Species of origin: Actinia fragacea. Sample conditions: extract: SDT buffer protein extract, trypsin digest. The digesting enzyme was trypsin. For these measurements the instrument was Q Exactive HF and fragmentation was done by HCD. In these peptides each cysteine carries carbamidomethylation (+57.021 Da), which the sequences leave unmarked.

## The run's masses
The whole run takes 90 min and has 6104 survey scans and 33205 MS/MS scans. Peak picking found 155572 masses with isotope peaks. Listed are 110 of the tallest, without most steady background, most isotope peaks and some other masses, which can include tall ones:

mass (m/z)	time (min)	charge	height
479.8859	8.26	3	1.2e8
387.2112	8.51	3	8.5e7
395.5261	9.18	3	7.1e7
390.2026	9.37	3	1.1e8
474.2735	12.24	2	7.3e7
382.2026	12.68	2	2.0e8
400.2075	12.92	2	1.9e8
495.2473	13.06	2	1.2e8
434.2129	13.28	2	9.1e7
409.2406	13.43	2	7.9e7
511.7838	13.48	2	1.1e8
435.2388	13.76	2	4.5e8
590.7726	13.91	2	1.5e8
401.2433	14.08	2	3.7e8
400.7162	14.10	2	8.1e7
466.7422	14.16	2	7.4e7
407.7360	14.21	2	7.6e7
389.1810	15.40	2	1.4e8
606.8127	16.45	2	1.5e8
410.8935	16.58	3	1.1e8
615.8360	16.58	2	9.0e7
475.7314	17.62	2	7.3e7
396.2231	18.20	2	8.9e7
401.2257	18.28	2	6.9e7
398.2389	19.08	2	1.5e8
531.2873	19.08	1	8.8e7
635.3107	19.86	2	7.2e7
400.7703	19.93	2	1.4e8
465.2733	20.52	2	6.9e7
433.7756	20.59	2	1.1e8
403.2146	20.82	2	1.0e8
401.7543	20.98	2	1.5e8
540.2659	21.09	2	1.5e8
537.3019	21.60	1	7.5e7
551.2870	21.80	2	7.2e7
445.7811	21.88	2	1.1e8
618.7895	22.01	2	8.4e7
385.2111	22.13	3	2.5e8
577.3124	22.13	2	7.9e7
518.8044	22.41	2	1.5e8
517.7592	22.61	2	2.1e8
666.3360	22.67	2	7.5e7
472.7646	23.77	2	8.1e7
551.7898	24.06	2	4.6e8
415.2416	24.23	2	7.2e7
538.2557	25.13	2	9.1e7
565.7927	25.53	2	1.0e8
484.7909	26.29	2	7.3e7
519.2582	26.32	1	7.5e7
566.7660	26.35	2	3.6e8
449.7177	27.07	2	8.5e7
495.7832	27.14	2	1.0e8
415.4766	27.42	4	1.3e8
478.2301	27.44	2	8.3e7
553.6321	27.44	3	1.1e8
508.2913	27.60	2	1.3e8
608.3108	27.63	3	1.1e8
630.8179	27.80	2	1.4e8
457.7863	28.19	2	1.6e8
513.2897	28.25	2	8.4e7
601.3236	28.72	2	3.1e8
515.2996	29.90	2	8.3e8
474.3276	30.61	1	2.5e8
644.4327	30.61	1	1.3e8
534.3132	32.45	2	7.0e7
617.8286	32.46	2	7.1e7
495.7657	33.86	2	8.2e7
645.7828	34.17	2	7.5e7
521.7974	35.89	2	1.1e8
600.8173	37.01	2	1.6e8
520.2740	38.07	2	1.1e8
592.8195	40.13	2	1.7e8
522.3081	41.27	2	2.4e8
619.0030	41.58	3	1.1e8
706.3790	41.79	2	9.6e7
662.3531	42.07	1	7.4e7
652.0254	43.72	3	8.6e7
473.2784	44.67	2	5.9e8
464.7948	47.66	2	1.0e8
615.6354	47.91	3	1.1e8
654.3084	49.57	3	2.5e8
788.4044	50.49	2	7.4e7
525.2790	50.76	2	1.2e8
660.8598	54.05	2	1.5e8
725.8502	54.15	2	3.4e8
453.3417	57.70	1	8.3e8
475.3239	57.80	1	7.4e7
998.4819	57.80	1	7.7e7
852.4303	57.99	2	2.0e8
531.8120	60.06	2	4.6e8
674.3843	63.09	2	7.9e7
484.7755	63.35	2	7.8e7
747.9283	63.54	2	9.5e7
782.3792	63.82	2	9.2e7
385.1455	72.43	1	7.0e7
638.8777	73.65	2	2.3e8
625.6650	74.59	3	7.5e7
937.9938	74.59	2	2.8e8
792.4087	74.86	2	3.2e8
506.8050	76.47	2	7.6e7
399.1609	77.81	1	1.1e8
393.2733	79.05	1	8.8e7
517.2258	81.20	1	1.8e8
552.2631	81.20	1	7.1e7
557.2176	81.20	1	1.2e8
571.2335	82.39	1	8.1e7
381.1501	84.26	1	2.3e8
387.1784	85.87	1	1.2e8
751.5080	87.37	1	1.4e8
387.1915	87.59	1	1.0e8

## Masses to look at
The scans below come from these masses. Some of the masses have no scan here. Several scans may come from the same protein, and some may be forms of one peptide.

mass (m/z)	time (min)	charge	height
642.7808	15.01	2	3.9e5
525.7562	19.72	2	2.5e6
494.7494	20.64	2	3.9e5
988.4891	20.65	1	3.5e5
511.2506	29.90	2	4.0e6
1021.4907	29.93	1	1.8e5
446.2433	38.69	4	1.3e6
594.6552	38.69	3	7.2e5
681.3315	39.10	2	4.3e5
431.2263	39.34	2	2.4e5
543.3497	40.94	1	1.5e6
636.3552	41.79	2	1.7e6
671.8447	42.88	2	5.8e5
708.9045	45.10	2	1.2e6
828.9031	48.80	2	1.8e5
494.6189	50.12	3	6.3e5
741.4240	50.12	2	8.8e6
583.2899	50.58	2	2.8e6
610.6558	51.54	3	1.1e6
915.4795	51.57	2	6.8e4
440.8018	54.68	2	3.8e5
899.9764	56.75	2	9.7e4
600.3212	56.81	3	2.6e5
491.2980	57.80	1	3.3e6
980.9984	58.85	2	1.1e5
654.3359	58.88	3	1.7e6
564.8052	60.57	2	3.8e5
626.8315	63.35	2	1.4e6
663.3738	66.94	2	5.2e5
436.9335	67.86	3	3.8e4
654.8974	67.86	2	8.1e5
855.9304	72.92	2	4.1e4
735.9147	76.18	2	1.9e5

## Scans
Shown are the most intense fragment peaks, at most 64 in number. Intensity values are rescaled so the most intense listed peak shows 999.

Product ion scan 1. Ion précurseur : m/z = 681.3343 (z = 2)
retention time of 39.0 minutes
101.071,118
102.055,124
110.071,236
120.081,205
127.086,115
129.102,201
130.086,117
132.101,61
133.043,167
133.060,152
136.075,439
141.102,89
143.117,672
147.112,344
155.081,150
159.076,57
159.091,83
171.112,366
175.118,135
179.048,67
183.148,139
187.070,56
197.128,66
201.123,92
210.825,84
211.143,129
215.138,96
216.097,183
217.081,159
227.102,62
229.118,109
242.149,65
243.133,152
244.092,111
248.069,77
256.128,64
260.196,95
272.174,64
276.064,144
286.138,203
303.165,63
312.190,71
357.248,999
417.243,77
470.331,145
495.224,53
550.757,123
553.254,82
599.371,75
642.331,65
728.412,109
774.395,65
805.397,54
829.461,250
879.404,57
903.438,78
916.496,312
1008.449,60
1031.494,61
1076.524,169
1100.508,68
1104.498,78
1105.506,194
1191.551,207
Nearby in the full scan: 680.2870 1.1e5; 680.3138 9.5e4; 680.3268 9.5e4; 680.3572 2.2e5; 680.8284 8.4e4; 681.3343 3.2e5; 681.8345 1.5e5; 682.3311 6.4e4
Interpreted peaks:
- 147.112: y1
- 260.196: y2
- 357.248: y3
- 470.331: y4
- 599.371: y5
- 728.412: y6
- 829.461: y7
- 916.496: y8
- 1076.524: y9
- 1191.551: y10
- 171.112: b2
- 286.138: b3
- 129.102: y1-H2O
- 130.086: y1-NH3
- 143.117: a2
- 183.148: internal-IP-CO
- 201.123: internal-LD-CO
- 211.143: internal-IP
- 215.138: internal-EI-CO
- 229.118: internal-LD
- 243.133: internal-EI
- 248.069: internal-CS
- 276.064: internal-DC
- 102.055: Imm-E
- 133.043: Imm-C(cam)
Match: GLDCSTEEIPIK, very strong, 99%

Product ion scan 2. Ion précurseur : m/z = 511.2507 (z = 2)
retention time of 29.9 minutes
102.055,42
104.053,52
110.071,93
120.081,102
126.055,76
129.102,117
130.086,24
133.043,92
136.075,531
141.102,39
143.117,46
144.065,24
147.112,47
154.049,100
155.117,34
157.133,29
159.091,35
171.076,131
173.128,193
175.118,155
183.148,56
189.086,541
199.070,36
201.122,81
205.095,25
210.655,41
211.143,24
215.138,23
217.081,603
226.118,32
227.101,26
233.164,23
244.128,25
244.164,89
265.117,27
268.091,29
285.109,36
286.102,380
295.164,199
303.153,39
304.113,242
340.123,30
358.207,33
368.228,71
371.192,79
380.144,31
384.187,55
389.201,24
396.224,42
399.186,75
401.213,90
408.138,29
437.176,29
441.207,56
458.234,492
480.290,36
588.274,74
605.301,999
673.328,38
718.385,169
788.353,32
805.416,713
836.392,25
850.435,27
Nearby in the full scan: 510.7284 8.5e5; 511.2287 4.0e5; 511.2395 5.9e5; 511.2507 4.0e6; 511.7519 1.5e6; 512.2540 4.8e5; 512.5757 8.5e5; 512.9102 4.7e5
Interpreted peaks:
- 175.118: y1
- 401.213: y3
- 458.234: y4
- 605.301: y5
- 303.153: y5^2
- 718.385: y6
- 805.416: y7
- 217.081: b2
- 304.113: b3
- 384.187: y3-NH3
- 441.207: y4-NH3
- 588.274: y5-NH3
- 199.070: b2-H2O
- 286.102: b3-H2O
- 399.186: b4-H2O
- 189.086: a2
- 173.128: internal-SI-CO
- 201.122: internal-SI
- 205.095: internal-FG
- 227.101: internal-PE
- 102.055: Imm-E
- 120.081: Imm-F
Match: SESIFGPER, very strong, 99%

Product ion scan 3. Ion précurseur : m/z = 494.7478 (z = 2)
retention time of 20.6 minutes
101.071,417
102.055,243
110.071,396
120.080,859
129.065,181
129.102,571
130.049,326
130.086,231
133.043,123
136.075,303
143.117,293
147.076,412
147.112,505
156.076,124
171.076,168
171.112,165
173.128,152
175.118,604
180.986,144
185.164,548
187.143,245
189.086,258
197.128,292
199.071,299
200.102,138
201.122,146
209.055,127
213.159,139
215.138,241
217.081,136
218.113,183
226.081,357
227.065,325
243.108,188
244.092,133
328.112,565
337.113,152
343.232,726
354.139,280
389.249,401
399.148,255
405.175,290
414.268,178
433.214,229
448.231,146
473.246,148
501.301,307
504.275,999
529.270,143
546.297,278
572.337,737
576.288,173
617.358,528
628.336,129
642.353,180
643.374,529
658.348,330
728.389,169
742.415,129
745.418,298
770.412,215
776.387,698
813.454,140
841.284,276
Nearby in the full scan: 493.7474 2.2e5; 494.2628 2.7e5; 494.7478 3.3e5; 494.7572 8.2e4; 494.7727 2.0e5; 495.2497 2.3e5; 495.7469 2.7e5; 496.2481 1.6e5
Interpreted peaks:
- 147.112: y1
- 343.232: y3
- 414.268: y4
- 501.301: y5
- 572.337: y6
- 643.374: y7
- 130.049: b1
- 129.102: y1-H2O
- 130.086: y1-NH3
- 227.065: b2-H2O
- 328.112: b3-H2O
- 399.148: b4-H2O
- 102.055: a1
- 217.081: a2
Match: (ac)-SDTAASAPVK, very strong, 99%

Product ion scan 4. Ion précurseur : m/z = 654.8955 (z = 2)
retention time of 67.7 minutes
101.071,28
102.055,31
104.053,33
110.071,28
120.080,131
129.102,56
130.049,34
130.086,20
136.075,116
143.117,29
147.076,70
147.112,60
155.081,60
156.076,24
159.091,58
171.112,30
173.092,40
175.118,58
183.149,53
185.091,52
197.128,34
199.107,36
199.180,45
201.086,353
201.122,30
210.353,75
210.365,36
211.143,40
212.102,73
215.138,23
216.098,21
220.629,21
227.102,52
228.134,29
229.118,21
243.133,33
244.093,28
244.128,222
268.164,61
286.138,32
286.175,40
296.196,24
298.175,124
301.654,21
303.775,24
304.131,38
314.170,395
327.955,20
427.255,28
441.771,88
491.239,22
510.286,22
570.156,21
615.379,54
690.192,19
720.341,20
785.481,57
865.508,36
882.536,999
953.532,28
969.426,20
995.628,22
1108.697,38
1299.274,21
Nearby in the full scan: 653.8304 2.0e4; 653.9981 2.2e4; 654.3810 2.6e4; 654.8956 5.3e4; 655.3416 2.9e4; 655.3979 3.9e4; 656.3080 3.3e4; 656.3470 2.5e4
Interpreted peaks:
- 175.118: y1
- 615.379: y5
- 785.481: y7
- 882.536: y8
- 441.771: y8^2
- 995.628: y9
- 1108.697: y10
- 201.086: b2
- 314.170: b3
- 427.255: b4
- 865.508: y8-NH3
- 173.092: a2
- 286.175: a3
- 143.117: internal-GI-CO
- 155.081: internal-PG
- 171.112: internal-GI
- 183.149: internal-IP-CO
- 201.122: internal-EV-CO
- 211.143: internal-IP
- 215.138: internal-EL-CO
- 229.118: internal-EV
- 243.133: internal-EL
- 268.164: internal-IPG
- 510.286: internal-PGIIE
- 102.055: Imm-E
Match: AELIPGIIEVVR, very strong, 99%

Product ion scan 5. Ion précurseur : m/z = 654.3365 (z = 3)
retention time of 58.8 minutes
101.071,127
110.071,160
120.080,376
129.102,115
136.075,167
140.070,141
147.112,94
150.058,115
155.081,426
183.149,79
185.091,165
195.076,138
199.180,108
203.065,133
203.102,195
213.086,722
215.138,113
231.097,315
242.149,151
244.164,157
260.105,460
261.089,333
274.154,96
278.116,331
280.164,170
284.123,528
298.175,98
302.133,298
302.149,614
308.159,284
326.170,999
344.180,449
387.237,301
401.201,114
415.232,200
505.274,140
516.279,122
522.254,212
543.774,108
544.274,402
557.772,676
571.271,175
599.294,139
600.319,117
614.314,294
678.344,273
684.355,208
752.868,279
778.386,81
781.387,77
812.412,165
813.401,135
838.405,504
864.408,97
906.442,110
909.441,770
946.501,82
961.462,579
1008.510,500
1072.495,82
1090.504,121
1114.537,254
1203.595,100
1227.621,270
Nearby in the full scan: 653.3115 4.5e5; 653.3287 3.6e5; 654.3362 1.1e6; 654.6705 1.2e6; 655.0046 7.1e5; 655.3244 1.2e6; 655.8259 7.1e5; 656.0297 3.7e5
Interpreted peaks:
- 150.058: y1
- 278.116: y2
- 599.294: y5
- 864.408: y7
- 961.462: y8
- 1090.504: y9
- 1203.595: y10
- 752.868: y13^2
- 231.097: b2
- 344.180: b3
- 260.105: y2-H2O
- 261.089: y2-NH3
- 1072.495: y9-H2O
- 213.086: b2-H2O
- 326.170: b3-H2O
- 203.102: a2
- 302.149: internal-PGF
- 415.232: internal-LPGF
- 544.274: internal-PGFIE
- 571.271: internal-PHQHA
- 684.355: internal-PHQHAI
- 101.071: Imm-Q
- 110.071: Imm-H
- 120.080: Imm-F
Match: ETLLPGFIEPHQHAIQM, very strong, 99%

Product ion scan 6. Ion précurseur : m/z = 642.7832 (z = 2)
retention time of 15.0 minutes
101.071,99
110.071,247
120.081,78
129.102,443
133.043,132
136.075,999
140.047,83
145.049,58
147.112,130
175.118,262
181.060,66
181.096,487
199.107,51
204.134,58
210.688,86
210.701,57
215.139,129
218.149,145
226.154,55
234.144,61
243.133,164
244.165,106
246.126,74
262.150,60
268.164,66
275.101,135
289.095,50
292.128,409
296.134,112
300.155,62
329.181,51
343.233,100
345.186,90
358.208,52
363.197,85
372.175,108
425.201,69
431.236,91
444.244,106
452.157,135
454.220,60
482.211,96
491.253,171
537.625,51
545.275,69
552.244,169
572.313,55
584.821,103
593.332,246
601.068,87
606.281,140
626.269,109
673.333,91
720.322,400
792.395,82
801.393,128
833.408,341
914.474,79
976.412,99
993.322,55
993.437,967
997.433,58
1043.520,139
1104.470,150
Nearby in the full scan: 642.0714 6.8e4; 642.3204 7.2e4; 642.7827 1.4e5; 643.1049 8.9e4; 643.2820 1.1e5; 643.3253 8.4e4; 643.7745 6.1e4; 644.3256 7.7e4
Interpreted peaks:
- 175.118: y1
- 262.150: y2
- 363.197: y3
- 491.253: y4
- 606.281: y5
- 720.322: y6
- 833.408: y7
- 993.437: y8
- 292.128: b2
- 452.157: b3
- 345.186: y3-H2O
- 976.412: y8-NH3
- 1104.470: y9-NH3
- 552.244: y9-H2O^2
- 275.101: b2-NH3
- 289.095: internal-QC
- 101.071: Imm-Q
- 133.043: Imm-C(cam)
- 136.075: Imm-Y
Match: YQCLNDQTSR, very strong, 99%

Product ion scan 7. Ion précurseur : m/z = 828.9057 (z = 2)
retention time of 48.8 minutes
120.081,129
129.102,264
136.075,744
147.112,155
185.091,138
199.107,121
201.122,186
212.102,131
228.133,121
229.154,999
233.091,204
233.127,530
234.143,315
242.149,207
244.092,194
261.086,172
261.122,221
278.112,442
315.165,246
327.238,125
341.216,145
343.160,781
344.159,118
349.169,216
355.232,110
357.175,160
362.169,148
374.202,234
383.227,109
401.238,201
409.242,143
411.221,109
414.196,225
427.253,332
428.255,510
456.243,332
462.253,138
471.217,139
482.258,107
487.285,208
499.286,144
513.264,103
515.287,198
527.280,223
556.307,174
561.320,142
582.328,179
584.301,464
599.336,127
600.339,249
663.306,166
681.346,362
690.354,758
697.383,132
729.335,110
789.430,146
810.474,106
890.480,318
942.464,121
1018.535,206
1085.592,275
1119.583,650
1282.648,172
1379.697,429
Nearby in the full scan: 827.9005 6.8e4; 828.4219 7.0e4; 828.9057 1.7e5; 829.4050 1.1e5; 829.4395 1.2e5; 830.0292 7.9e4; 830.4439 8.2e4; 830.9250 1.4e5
Interpreted peaks:
- 147.112: y1
- 234.143: y2
- 349.169: y3
- 462.253: y4
- 561.320: y5
- 789.430: y7
- 890.480: y8
- 1018.535: y9
- 1119.583: y10
- 1282.648: y11
- 1379.697: y12
- 278.112: b2
- 129.102: y1-H2O
- 681.346: y12-H2O^2
- 261.086: b2-NH3
- 344.159: internal-PYT-H2O
- 362.169: internal-PYT
- 136.075: Imm-Y
Match: YNPYTQTVEVIDSK, very strong, 99%

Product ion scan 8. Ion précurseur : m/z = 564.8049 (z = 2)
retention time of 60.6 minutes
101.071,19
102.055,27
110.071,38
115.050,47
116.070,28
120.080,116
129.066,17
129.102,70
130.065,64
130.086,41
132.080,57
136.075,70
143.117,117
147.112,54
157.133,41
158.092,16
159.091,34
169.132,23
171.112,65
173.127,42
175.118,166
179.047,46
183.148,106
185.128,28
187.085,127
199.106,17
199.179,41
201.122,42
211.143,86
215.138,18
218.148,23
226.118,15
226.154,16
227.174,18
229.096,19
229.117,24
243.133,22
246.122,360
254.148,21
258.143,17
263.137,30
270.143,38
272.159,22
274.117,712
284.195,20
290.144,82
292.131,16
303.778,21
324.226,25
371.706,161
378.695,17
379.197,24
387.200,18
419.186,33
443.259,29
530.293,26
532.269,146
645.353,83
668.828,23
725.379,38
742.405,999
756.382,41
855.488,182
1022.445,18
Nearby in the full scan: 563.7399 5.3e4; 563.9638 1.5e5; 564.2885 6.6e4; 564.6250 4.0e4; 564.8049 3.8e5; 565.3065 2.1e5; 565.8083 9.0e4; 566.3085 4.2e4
Interpreted peaks:
- 175.118: y1
- 290.144: y2
- 419.186: y3
- 532.269: y4
- 645.353: y5
- 742.405: y6
- 371.706: y6^2
- 855.488: y7
- 274.117: b2
- 387.200: b3
- 158.092: y1-NH3
- 725.379: y6-NH3
- 246.122: a2
- 183.148: internal-LP-CO
- 199.179: internal-II-CO
- 211.143: internal-LP
- 215.138: internal-IE-CO
- 227.174: internal-II
- 243.133: internal-IE
- 324.226: internal-LPI
- 102.055: Imm-E
- 159.091: Imm-W
Match: SWLPIIEDR, very strong, 99%

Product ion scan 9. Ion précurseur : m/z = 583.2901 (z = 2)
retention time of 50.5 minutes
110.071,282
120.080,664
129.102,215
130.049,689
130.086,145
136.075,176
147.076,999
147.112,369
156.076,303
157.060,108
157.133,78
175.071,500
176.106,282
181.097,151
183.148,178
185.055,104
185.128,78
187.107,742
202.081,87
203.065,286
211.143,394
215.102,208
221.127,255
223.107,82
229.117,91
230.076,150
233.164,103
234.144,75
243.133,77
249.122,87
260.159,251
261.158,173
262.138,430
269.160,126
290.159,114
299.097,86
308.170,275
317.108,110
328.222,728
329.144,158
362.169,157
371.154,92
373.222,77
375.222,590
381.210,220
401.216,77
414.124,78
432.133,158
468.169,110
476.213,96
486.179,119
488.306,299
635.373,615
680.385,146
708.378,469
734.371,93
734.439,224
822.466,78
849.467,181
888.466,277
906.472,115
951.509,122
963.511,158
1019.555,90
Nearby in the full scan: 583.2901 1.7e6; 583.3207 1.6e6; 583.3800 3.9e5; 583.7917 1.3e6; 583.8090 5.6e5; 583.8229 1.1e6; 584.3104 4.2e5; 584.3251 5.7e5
Interpreted peaks:
- 147.112: y1
- 262.138: y2
- 375.222: y3
- 488.306: y4
- 635.373: y5
- 734.439: y6
- 849.467: y7
- 963.511: y8
- 203.065: b2
- 317.108: b3
- 432.133: b4
- 129.102: y1-H2O
- 130.086: y1-NH3
- 185.055: b2-H2O
- 299.097: b3-H2O
- 414.124: b4-H2O
- 175.071: a2
- 329.144: internal-NDV
- 362.169: internal-DVF
- 476.213: internal-NDVF
- 120.080: Imm-F
Match: DSNDVFILDK, very strong, 99%

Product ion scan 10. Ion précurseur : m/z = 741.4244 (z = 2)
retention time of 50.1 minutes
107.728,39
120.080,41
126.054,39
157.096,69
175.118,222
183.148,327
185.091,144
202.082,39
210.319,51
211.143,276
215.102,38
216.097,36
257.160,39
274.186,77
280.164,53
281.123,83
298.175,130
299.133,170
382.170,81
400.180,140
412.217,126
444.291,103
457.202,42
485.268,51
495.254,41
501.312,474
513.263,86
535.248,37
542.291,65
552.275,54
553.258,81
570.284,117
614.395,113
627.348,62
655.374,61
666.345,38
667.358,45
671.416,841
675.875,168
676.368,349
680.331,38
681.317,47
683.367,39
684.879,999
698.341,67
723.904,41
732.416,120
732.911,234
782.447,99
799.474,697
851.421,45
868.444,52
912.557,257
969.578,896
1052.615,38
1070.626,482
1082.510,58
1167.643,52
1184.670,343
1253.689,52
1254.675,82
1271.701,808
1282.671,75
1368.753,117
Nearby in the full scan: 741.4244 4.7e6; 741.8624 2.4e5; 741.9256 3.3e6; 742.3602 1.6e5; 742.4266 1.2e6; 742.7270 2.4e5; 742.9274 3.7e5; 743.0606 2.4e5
Interpreted peaks:
- 175.118: y1
- 274.186: y2
- 444.291: y4
- 501.312: y5
- 614.395: y6
- 671.416: y7
- 799.474: y8
- 912.557: y9
- 969.578: y10
- 1070.626: y11
- 1184.670: y12
- 1271.701: y13
- 1368.753: y14
- 684.879: y14^2
- 211.143: b2
- 298.175: b3
- 412.217: b4
- 513.263: b5
- 570.284: b6
- 683.367: b7
- 868.444: b9
- 257.160: y2-NH3
- 782.447: y8-NH3
- 1052.615: y11-H2O
- 1167.643: y12-NH3
- 1253.689: y13-H2O
- 1254.675: y13-NH3
- 627.348: y13-H2O^2
- 675.875: y14-H2O^2
- 676.368: y14-NH3^2
- 280.164: b3-H2O
- 495.254: b5-H2O
- 552.275: b6-H2O
- 553.258: b6-NH3
- 666.345: b7-NH3
- 851.421: b9-NH3
- 183.148: a2
- 485.268: a5
- 542.291: a6
- 655.374: a7
- 732.416: precursor-H2O^2
- 732.911: precursor-NH3^2
- 157.096: internal-PS-CO
- 185.091: internal-PS
- 202.082: internal-SN
- 216.097: internal-NT
- 281.123: internal-PSN-H2O
- 299.133: internal-PSN
- 400.180: internal-PSNT
- 457.202: internal-PSNTG
Match: LPSNTGLQGIGGIVR, very strong, 99%

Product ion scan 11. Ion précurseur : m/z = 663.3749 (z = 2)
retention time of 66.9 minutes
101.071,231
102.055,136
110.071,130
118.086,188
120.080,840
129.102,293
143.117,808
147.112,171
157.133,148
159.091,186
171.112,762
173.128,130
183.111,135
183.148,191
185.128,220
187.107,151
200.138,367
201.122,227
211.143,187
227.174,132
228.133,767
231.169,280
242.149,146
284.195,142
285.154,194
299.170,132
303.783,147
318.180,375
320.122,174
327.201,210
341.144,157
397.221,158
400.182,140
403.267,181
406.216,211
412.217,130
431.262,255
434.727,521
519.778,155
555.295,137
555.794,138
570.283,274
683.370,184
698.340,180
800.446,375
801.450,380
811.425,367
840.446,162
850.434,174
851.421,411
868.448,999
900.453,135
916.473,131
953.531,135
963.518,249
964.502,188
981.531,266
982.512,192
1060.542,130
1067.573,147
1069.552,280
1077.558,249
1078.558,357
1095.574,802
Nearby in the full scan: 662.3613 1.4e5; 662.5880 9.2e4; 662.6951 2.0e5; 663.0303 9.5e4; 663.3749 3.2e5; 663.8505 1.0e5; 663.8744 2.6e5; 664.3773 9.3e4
Compared with scan 10, the neutral mass is about 156.10 Da lighter. Shared peaks include scan 10's b2, b4, b6, b7 and b9. Moved by the same mass: scan 10's y2 to 118.086 (y1 here).
Interpreted peaks:
- 118.086: y1
- 231.169: y2
- 211.143: b2
- 412.217: b4
- 570.283: b6
- 683.370: b7
- 811.425: b8
- 868.448: b9
- 981.531: b10
- 1095.574: b12
- 327.201: y4-H2O
- 850.434: b9-H2O
- 851.421: b9-NH3
- 963.518: b10-H2O
- 964.502: b10-NH3
- 1077.558: b12-H2O
- 183.148: a2
- 953.531: a10
- 1067.573: a12
- 228.133: internal-GIG
- 285.154: internal-GIGG
- 299.170: internal-GLQ
- 400.182: internal-PSNT
- 101.071: Imm-Q
Match: LPSNTGLQGIGGIV, strong, 95%

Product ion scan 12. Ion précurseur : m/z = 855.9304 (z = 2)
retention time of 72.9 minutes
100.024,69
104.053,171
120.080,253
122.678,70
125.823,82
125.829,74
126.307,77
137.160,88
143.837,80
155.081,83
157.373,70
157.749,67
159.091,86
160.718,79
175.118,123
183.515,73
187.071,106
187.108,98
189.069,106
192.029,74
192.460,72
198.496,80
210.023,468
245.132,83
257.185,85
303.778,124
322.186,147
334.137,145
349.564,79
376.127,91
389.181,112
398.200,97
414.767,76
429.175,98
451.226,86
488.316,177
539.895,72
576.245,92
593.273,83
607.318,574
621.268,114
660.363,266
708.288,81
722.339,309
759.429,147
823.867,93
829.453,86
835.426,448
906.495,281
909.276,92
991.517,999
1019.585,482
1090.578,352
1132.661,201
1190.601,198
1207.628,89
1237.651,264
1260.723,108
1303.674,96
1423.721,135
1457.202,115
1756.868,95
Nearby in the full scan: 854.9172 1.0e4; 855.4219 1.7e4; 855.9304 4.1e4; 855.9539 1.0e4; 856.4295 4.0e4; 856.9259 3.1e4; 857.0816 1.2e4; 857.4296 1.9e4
Interpreted peaks:
- 175.118: y1
- 488.316: y4
- 660.363: y6
- 759.429: y7
- 906.495: y8
- 1019.585: y9
- 1132.661: y10
- 1260.723: y11
- 376.127: internal-SCQ
- 120.080: Imm-F
Match: DSSCQILFVGDSLIR isolated at M+1, very strong, 99%

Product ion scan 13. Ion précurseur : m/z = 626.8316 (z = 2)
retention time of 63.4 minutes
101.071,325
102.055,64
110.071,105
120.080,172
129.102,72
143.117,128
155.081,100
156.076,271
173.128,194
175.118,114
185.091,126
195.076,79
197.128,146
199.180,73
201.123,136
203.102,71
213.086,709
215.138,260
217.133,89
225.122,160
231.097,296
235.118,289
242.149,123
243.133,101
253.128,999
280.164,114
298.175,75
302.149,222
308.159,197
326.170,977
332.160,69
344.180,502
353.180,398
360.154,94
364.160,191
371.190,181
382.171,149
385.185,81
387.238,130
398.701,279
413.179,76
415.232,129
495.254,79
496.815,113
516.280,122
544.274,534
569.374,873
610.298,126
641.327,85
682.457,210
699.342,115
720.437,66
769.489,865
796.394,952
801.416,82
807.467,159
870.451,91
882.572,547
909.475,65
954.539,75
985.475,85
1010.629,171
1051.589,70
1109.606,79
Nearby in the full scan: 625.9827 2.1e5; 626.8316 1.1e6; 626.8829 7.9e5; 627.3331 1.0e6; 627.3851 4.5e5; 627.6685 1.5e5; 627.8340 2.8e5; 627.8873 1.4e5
Against scan 5, the neutral mass is about 708.34 Da lighter. Recurring here: that scan's b2 and b3. Shifted by that mass, divided by the ion's charge: that scan's y8 to 253.128 (y2 here), y9 to 382.171 (y3 here), y10 to 495.254 (y4 here), y13^2 to 398.701 (y7^2 here).
Interpreted peaks:
- 156.076: y1
- 253.128: y2
- 382.171: y3
- 495.254: y4
- 699.342: y6
- 796.394: y7
- 398.701: y7^2
- 909.475: y8
- 231.097: b2
- 344.180: b3
- 235.118: y2-H2O
- 364.160: y3-H2O
- 213.086: b2-H2O
- 326.170: b3-H2O
- 102.055: a1
- 203.102: a2
- 155.081: internal-PG
- 197.128: internal-TL-H2O
- 215.138: internal-TL
- 225.122: internal-IE-H2O
- 243.133: internal-IE
- 302.149: internal-PGF
- 415.232: internal-LPGF
- 544.274: internal-PGFIE
- 641.327: internal-PGFIEP
- 110.071: Imm-H
- 120.080: Imm-F
Match: ETLLPGFIEPH, very strong, 99%

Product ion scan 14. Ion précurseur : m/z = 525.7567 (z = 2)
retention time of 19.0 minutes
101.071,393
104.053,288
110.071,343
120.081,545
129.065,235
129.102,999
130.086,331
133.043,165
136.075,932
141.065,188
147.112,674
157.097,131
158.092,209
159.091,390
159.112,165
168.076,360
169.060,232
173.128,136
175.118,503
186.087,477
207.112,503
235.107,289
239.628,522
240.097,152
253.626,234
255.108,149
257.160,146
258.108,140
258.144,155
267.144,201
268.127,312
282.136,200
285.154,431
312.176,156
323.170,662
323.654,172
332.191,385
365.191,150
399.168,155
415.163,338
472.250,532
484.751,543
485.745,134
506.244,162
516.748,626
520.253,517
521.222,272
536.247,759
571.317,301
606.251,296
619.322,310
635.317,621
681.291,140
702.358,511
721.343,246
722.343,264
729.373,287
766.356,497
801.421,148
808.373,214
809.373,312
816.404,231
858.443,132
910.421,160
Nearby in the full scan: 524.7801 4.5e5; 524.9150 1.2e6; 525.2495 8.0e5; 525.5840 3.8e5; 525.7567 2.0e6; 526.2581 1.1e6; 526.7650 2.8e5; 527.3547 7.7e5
Interpreted peaks: no assignments
Match: no peptide assigned

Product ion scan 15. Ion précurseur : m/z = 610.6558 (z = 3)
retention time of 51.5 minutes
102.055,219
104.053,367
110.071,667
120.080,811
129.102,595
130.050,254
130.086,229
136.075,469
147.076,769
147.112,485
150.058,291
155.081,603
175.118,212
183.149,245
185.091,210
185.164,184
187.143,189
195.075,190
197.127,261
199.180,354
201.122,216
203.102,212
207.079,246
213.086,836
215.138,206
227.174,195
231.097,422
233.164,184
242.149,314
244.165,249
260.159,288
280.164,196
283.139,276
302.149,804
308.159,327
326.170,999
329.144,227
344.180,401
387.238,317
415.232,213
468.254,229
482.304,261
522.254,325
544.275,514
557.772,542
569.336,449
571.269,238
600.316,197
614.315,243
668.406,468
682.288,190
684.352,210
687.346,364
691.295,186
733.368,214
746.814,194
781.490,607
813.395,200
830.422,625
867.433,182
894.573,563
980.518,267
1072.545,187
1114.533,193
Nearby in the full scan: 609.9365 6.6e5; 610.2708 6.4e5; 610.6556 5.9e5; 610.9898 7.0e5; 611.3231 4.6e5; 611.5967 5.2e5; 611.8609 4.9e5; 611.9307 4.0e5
Compared with scan 5, the neutral mass is about 131.04 Da lighter. Recurring here: that scan's b2 and b3. Shifted by that mass: scan 5's y2 to 147.076 (y1 here), y5 to 468.254 (y4 here), y7 to 733.368 (y6 here), y8 to 830.422 (y7 here), y10 to 1072.545 (y9 here).
Interpreted peaks:
- 147.076: y1
- 260.159: y2
- 468.254: y4
- 733.368: y6
- 830.422: y7
- 1072.545: y9
- 687.346: y12^2
- 231.097: b2
- 344.180: b3
- 130.050: y1-NH3
- 242.149: y2-H2O
- 813.395: y7-NH3
- 213.086: b2-H2O
- 326.170: b3-H2O
- 102.055: a1
- 203.102: a2
- 302.149: internal-PGF
- 415.232: internal-LPGF
- 544.275: internal-PGFIE
- 571.269: internal-PHQHA
- 684.352: internal-PHQHAI
- 110.071: Imm-H
- 120.080: Imm-F
Match: ETLLPGFIEPHQHAIQ, very strong, 99%

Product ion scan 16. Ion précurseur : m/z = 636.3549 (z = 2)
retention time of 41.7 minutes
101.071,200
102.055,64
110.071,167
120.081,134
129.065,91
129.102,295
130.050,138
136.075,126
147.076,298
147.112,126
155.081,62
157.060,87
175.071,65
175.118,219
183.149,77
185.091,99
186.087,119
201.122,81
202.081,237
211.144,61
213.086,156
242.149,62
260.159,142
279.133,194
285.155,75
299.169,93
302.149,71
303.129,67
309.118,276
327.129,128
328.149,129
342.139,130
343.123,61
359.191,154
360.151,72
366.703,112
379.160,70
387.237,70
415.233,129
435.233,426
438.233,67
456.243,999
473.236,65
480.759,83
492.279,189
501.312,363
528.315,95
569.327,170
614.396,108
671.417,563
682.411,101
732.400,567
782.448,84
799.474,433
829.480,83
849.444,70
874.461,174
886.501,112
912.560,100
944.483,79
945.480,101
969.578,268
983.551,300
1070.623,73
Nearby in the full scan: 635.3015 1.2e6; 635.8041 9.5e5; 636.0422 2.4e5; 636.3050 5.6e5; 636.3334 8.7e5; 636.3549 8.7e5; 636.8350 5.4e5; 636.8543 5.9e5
Relative to scan 10, the neutral mass is about 210.14 Da lighter. Recurring here: that scan's y1, y5, y6, y7, y8, y9, y10 and y11. Shifted by that mass: that scan's b4 to 202.081 (b2 here), b5 to 303.129 (b3 here), b6 to 360.151 (b4 here), b7 to 473.236 (b5 here).
Interpreted peaks:
- 175.118: y1
- 501.312: y5
- 614.396: y6
- 671.417: y7
- 799.474: y8
- 912.560: y9
- 969.578: y10
- 1070.623: y11
- 202.081: b2
- 303.129: b3
- 360.151: b4
- 473.236: b5
- 782.448: y8-NH3
- 342.139: b4-H2O
- 343.123: b4-NH3
- 285.155: internal-GIGG
- 299.169: internal-GLQ
- 101.071: Imm-Q
Match: SNTGLQGIGGIVR, very strong, 99%

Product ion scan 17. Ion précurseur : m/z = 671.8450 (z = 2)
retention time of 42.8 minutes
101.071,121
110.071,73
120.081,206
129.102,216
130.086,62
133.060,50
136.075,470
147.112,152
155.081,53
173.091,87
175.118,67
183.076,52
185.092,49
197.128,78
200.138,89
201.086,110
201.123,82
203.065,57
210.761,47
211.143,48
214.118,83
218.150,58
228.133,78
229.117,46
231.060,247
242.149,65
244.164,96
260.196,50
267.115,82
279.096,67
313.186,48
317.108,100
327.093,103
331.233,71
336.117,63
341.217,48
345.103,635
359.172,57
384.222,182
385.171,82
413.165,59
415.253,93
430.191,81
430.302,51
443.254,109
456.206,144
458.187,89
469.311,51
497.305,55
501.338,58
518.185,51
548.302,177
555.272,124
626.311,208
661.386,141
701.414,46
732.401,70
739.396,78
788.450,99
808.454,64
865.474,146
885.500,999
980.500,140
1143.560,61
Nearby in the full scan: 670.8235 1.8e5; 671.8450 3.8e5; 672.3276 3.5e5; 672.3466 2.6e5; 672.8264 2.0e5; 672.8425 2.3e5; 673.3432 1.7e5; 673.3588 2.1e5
Interpreted peaks:
- 147.112: y1
- 260.196: y2
- 331.233: y3
- 430.302: y4
- 501.338: y5
- 701.414: y7
- 788.450: y8
- 885.500: y9
- 443.254: y9^2
- 231.060: b2
- 345.103: b3
- 458.187: b4
- 129.102: y1-H2O
- 130.086: y1-NH3
- 548.302: y11-NH3^2
- 327.093: b3-H2O
- 203.065: a2
- 317.108: a3
- 430.191: a4
- 173.091: internal-AE-CO
- 183.076: internal-AE-H2O
- 185.092: internal-PS
- 200.138: internal-NL-CO
- 201.086: internal-AE
- 211.143: internal-LP
- 228.133: internal-NL
- 242.149: internal-AVA
- 385.171: internal-PSAE
- 456.206: internal-PSAEA
- 555.272: internal-PSAEAV
Match: DDNLPSAEAVAIK, very strong, 99%

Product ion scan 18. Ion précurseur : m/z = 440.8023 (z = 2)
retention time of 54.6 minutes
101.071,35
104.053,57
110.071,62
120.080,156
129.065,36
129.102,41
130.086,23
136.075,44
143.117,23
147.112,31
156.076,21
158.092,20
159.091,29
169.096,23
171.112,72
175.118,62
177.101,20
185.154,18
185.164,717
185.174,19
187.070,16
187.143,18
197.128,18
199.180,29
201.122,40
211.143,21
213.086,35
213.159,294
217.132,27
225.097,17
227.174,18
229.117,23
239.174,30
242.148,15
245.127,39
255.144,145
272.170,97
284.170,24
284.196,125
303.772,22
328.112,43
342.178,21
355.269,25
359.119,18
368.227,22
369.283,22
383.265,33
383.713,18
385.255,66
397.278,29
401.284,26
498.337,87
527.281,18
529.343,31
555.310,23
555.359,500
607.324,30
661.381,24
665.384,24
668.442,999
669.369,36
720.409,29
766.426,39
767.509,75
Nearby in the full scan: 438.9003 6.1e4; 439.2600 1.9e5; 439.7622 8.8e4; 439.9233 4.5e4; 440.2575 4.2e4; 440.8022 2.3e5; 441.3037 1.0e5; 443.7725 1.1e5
Interpreted peaks:
- 175.118: y1
- 272.170: y2
- 385.255: y3
- 498.337: y4
- 555.359: y5
- 668.442: y6
- 767.509: y7
- 213.159: b2
- 383.265: b4
- 158.092: y1-NH3
- 255.144: y2-NH3
- 368.227: y3-NH3
- 185.164: a2
- 355.269: a4
- 143.117: internal-LG-CO
- 171.112: internal-LG
- 199.180: internal-LL-CO
- 211.143: internal-LP
- 227.174: internal-LL
- 284.196: internal-LGL
- 397.278: internal-LGLL
Match: LVLGLLPR, very strong, 99%

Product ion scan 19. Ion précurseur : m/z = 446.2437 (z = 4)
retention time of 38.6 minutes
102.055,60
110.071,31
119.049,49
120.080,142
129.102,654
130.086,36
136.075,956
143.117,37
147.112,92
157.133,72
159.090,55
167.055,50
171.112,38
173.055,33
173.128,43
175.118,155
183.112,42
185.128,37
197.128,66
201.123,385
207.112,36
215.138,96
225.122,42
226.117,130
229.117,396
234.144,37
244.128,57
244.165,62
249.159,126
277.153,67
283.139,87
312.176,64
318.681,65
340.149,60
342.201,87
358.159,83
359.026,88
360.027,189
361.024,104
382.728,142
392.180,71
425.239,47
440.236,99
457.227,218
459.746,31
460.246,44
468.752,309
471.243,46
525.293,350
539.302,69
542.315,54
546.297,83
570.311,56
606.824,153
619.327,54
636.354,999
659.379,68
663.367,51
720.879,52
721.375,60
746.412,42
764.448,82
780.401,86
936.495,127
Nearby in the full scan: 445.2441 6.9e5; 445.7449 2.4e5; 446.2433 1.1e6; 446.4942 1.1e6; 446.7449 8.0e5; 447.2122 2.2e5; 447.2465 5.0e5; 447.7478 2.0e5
Interpreted peaks:
- 175.118: y1
- 312.176: y2
- 440.236: y3
- 539.302: y4
- 636.354: y5
- 318.681: y5^2
- 764.448: y6
- 382.728: y6^2
- 936.495: y8
- 468.752: y8^2
- 525.293: y9^2
- 606.824: y10^2
- 663.367: y11^2
- 720.879: y12^2
- 229.117: b2
- 342.201: b3
- 457.227: b4
- 570.311: b5
- 619.327: y5-NH3
- 459.746: y8-H2O^2
- 201.123: a2
- 542.315: a5
- 143.117: internal-LG-CO
- 171.112: internal-LG
- 173.055: internal-GD
- 197.128: internal-PV
- 244.128: internal-DK
- 249.159: internal-IY-CO
- 277.153: internal-IY
- 340.149: internal-ELD-H2O
- 358.159: internal-ELD
- 392.180: internal-DIY
- 471.243: internal-ELDI
- 102.055: Imm-E
- 110.071: Imm-H
- 136.075: Imm-Y
- 721.375: y12^2 isotope
Match: VELDIYLGDKPVQHR, very strong, 99%

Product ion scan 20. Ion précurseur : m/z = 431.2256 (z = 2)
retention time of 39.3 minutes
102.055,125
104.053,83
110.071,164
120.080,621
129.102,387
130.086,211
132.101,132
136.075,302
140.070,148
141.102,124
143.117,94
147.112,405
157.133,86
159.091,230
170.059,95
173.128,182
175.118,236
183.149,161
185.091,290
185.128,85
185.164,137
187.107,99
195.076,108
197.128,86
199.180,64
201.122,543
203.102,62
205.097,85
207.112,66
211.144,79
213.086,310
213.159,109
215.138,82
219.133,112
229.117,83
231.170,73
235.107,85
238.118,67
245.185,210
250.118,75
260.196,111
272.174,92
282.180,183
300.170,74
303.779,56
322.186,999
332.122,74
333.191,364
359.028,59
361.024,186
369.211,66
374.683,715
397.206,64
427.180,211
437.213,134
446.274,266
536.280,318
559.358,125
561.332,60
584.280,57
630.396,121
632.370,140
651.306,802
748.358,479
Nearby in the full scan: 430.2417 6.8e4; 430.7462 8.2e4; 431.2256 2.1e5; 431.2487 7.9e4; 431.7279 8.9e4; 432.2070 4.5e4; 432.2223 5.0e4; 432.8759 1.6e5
Interpreted peaks:
- 175.118: y1
- 322.186: y2
- 437.213: y3
- 536.280: y4
- 651.306: y5
- 748.358: y6
- 374.683: y6^2
- 211.144: b2
- 183.149: a2
- 427.180: internal-PDVD
- 120.080: Imm-F
Match: LPDVDFR, very strong, 99%

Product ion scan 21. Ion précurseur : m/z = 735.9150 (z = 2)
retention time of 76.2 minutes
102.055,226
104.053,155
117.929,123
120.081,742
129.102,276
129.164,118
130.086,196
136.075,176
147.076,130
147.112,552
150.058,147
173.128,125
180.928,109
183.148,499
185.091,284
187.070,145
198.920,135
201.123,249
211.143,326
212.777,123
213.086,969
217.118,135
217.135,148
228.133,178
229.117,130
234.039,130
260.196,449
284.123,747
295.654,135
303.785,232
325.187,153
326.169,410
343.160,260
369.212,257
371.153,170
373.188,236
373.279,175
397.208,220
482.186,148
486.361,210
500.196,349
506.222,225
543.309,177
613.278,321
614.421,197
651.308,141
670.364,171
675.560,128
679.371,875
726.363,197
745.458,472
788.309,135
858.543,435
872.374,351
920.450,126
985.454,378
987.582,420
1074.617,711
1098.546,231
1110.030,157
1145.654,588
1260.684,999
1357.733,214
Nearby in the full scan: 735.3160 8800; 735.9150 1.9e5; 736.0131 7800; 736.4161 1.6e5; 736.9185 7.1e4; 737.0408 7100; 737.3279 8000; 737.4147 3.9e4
Interpreted peaks:
- 147.112: y1
- 260.196: y2
- 373.279: y3
- 486.361: y4
- 614.421: y5
- 745.458: y6
- 858.543: y7
- 987.582: y8
- 1074.617: y9
- 1145.654: y10
- 1260.684: y11
- 1357.733: y12
- 679.371: y12^2
- 211.143: b2
- 326.169: b3
- 397.208: b4
- 613.278: b6
- 726.363: b7
- 985.454: b9
- 1098.546: b10
- 129.102: y1-H2O
- 130.086: y1-NH3
- 670.364: y12-H2O^2
- 183.148: a2
- 369.212: a4
- 185.091: internal-PD-CO
- 187.070: internal-DA
- 213.086: internal-PD
- 284.123: internal-PDA
- 371.153: internal-PDAS
- 373.188: internal-IMQ
- 500.196: internal-PDASE
- 102.055: Imm-E
- 104.053: Imm-M
Match: LPDASEIMQILLK, very strong, 99%

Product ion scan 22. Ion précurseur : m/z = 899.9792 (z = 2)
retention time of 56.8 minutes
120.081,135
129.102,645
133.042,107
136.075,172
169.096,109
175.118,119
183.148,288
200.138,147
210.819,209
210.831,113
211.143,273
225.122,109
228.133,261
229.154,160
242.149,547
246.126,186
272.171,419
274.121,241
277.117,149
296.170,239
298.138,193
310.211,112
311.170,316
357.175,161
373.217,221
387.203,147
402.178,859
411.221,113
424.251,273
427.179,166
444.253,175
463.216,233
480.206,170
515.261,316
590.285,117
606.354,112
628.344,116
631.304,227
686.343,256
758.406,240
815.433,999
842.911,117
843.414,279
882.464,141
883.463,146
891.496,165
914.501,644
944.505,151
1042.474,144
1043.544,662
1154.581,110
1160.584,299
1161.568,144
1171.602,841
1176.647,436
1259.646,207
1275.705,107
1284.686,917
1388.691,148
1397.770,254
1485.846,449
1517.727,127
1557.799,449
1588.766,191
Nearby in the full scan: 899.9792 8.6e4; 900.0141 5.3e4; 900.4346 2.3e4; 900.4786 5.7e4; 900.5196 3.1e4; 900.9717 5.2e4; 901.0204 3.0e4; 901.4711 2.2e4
Interpreted peaks:
- 175.118: y1
- 272.171: y2
- 373.217: y3
- 444.253: y4
- 758.406: y7
- 815.433: y8
- 914.501: y9
- 1043.544: y10
- 1171.602: y11
- 1284.686: y12
- 1397.770: y13
- 1557.799: y14
- 242.149: b2
- 402.178: b3
- 515.261: b4
- 628.344: b5
- 1154.581: y11-NH3
- 225.122: b2-NH3
- 200.138: internal-NI-CO
- 228.133: internal-NI
- 246.126: internal-CI-CO
- 274.121: internal-CI
- 357.175: internal-QEV
- 387.203: internal-CIL
- 133.042: Imm-C(cam)
Match: IQCILQEVGSNIATPR, very strong, 99%

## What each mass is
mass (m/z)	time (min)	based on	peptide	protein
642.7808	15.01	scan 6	YQCLNDQTSR	Importin-5-like (A0A6P8J111)
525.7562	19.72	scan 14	no label	-
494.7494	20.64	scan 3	(ac)-SDTAASAPVK	Histone H1-delta-like (A0A6P8IL08)
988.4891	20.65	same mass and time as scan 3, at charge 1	(ac)-SDTAASAPVK	Histone H1-delta-like (A0A6P8IL08)
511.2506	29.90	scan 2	SESIFGPER	Protein LONG AFTER FAR-RED 3-like (A0A6P8I2F3)
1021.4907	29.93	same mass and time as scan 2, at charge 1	SESIFGPER	Protein LONG AFTER FAR-RED 3-like (A0A6P8I2F3)
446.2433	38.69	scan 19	VELDIYLGDKPVQHR	Gelsolin-like protein 1 (A0A6P8IA26)
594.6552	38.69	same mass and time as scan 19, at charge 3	VELDIYLGDKPVQHR	Gelsolin-like protein 1 (A0A6P8IA26)
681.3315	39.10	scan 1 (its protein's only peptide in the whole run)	GLDCSTEEIPIK	Eukaryotic translation initiation factor 2 subunit 1 (A0A6P8HGD1) (rests on one peptide)
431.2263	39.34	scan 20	LPDVDFR	Myoferlin-like isoform X1 (A0A6P8HCV5)
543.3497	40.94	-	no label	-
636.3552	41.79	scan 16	SNTGLQGIGGIVR	Neurotrypsin-like (A0A6P8H497)
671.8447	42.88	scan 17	DDNLPSAEAVAIK	Protein LONG AFTER FAR-RED 3-like (A0A6P8I2F3)
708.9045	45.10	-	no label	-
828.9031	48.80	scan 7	YNPYTQTVEVIDSK	phenylalanine 4-monooxygenase (A0A6P8HG63)
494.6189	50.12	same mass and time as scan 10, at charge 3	LPSNTGLQGIGGIVR	Neurotrypsin-like (A0A6P8H497)
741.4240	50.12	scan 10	LPSNTGLQGIGGIVR	Neurotrypsin-like (A0A6P8H497)
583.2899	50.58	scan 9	DSNDVFILDK	Gelsolin-like protein 1 (A0A6P8IA26)
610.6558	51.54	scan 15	ETLLPGFIEPHQHAIQ	Protein LONG AFTER FAR-RED 3-like (A0A6P8I2F3)
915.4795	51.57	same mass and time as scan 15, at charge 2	ETLLPGFIEPHQHAIQ	Protein LONG AFTER FAR-RED 3-like (A0A6P8I2F3)
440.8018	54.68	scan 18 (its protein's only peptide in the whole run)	LVLGLLPR	Platelet-activating factor acetylhydrolase IB subunit gamma-like (A0A6P8I8T8) (rests on one peptide)
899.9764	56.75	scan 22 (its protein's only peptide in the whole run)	IQCILQEVGSNIATPR	Corrinoid adenosyltransferase MMAB (A0A6P8J2L8) (rests on one peptide)
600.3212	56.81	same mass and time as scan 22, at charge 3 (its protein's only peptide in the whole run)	IQCILQEVGSNIATPR	Corrinoid adenosyltransferase MMAB (A0A6P8J2L8) (rests on one peptide)
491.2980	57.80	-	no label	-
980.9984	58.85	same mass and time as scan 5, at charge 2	ETLLPGFIEPHQHAIQM	Protein LONG AFTER FAR-RED 3-like (A0A6P8I2F3)
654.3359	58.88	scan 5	ETLLPGFIEPHQHAIQM	Protein LONG AFTER FAR-RED 3-like (A0A6P8I2F3)
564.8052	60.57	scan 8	SWLPIIEDR	Importin-5-like (A0A6P8J111)
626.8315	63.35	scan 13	ETLLPGFIEPH	Protein LONG AFTER FAR-RED 3-like (A0A6P8I2F3)
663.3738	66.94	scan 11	LPSNTGLQGIGGIV	Neurotrypsin-like (A0A6P8H497)
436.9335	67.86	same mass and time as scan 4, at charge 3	AELIPGIIEVVR	Importin-5-like (A0A6P8J111)
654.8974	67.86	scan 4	AELIPGIIEVVR	Importin-5-like (A0A6P8J111)
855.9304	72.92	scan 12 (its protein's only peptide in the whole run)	DSSCQILFVGDSLIR isolated at M+1	Platelet-activating factor acetylhydrolase IB subunit gamma-like (A0A6P8I8T8) (rests on one peptide)
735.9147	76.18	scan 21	LPDASEIMQILLK	Importin-5-like (A0A6P8J111)

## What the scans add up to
- Scans 2, 5, 13, 15 and 17: 5 peptides of Protein LONG AFTER FAR-RED 3-like (LOC116297822, A0A6P8I2F3, Actinia tenebrosa). These scans cover residues 17-29, 59-75 and 434-442 of its 570 residues.
- Scans 4, 6, 8 and 21: 4 peptides of Importin-5-like (LOC116307197, A0A6P8J111, Actinia tenebrosa). These scans cover residues 179-188, 215-226, 576-588 and 1001-1009 of its 1102 residues.
- Scans 9 and 19: 2 peptides of Gelsolin-like protein 1 (LOC116300248, A0A6P8IA26, Actinia tenebrosa). These scans cover residues 115-129 and 193-202 of its 366 residues.
- Scans 10, 11 and 16: 3 peptides of Neurotrypsin-like (LOC116287824, A0A6P8H497, Actinia tenebrosa). These scans cover residues 146-160 of its 295 residues.
- Scans 12 and 18: 2 peptides of Platelet-activating factor acetylhydrolase IB subunit gamma-like (LOC116299901, A0A6P8I8T8, Actinia tenebrosa). These scans cover residues 33-47 and 131-138 of its 216 residues.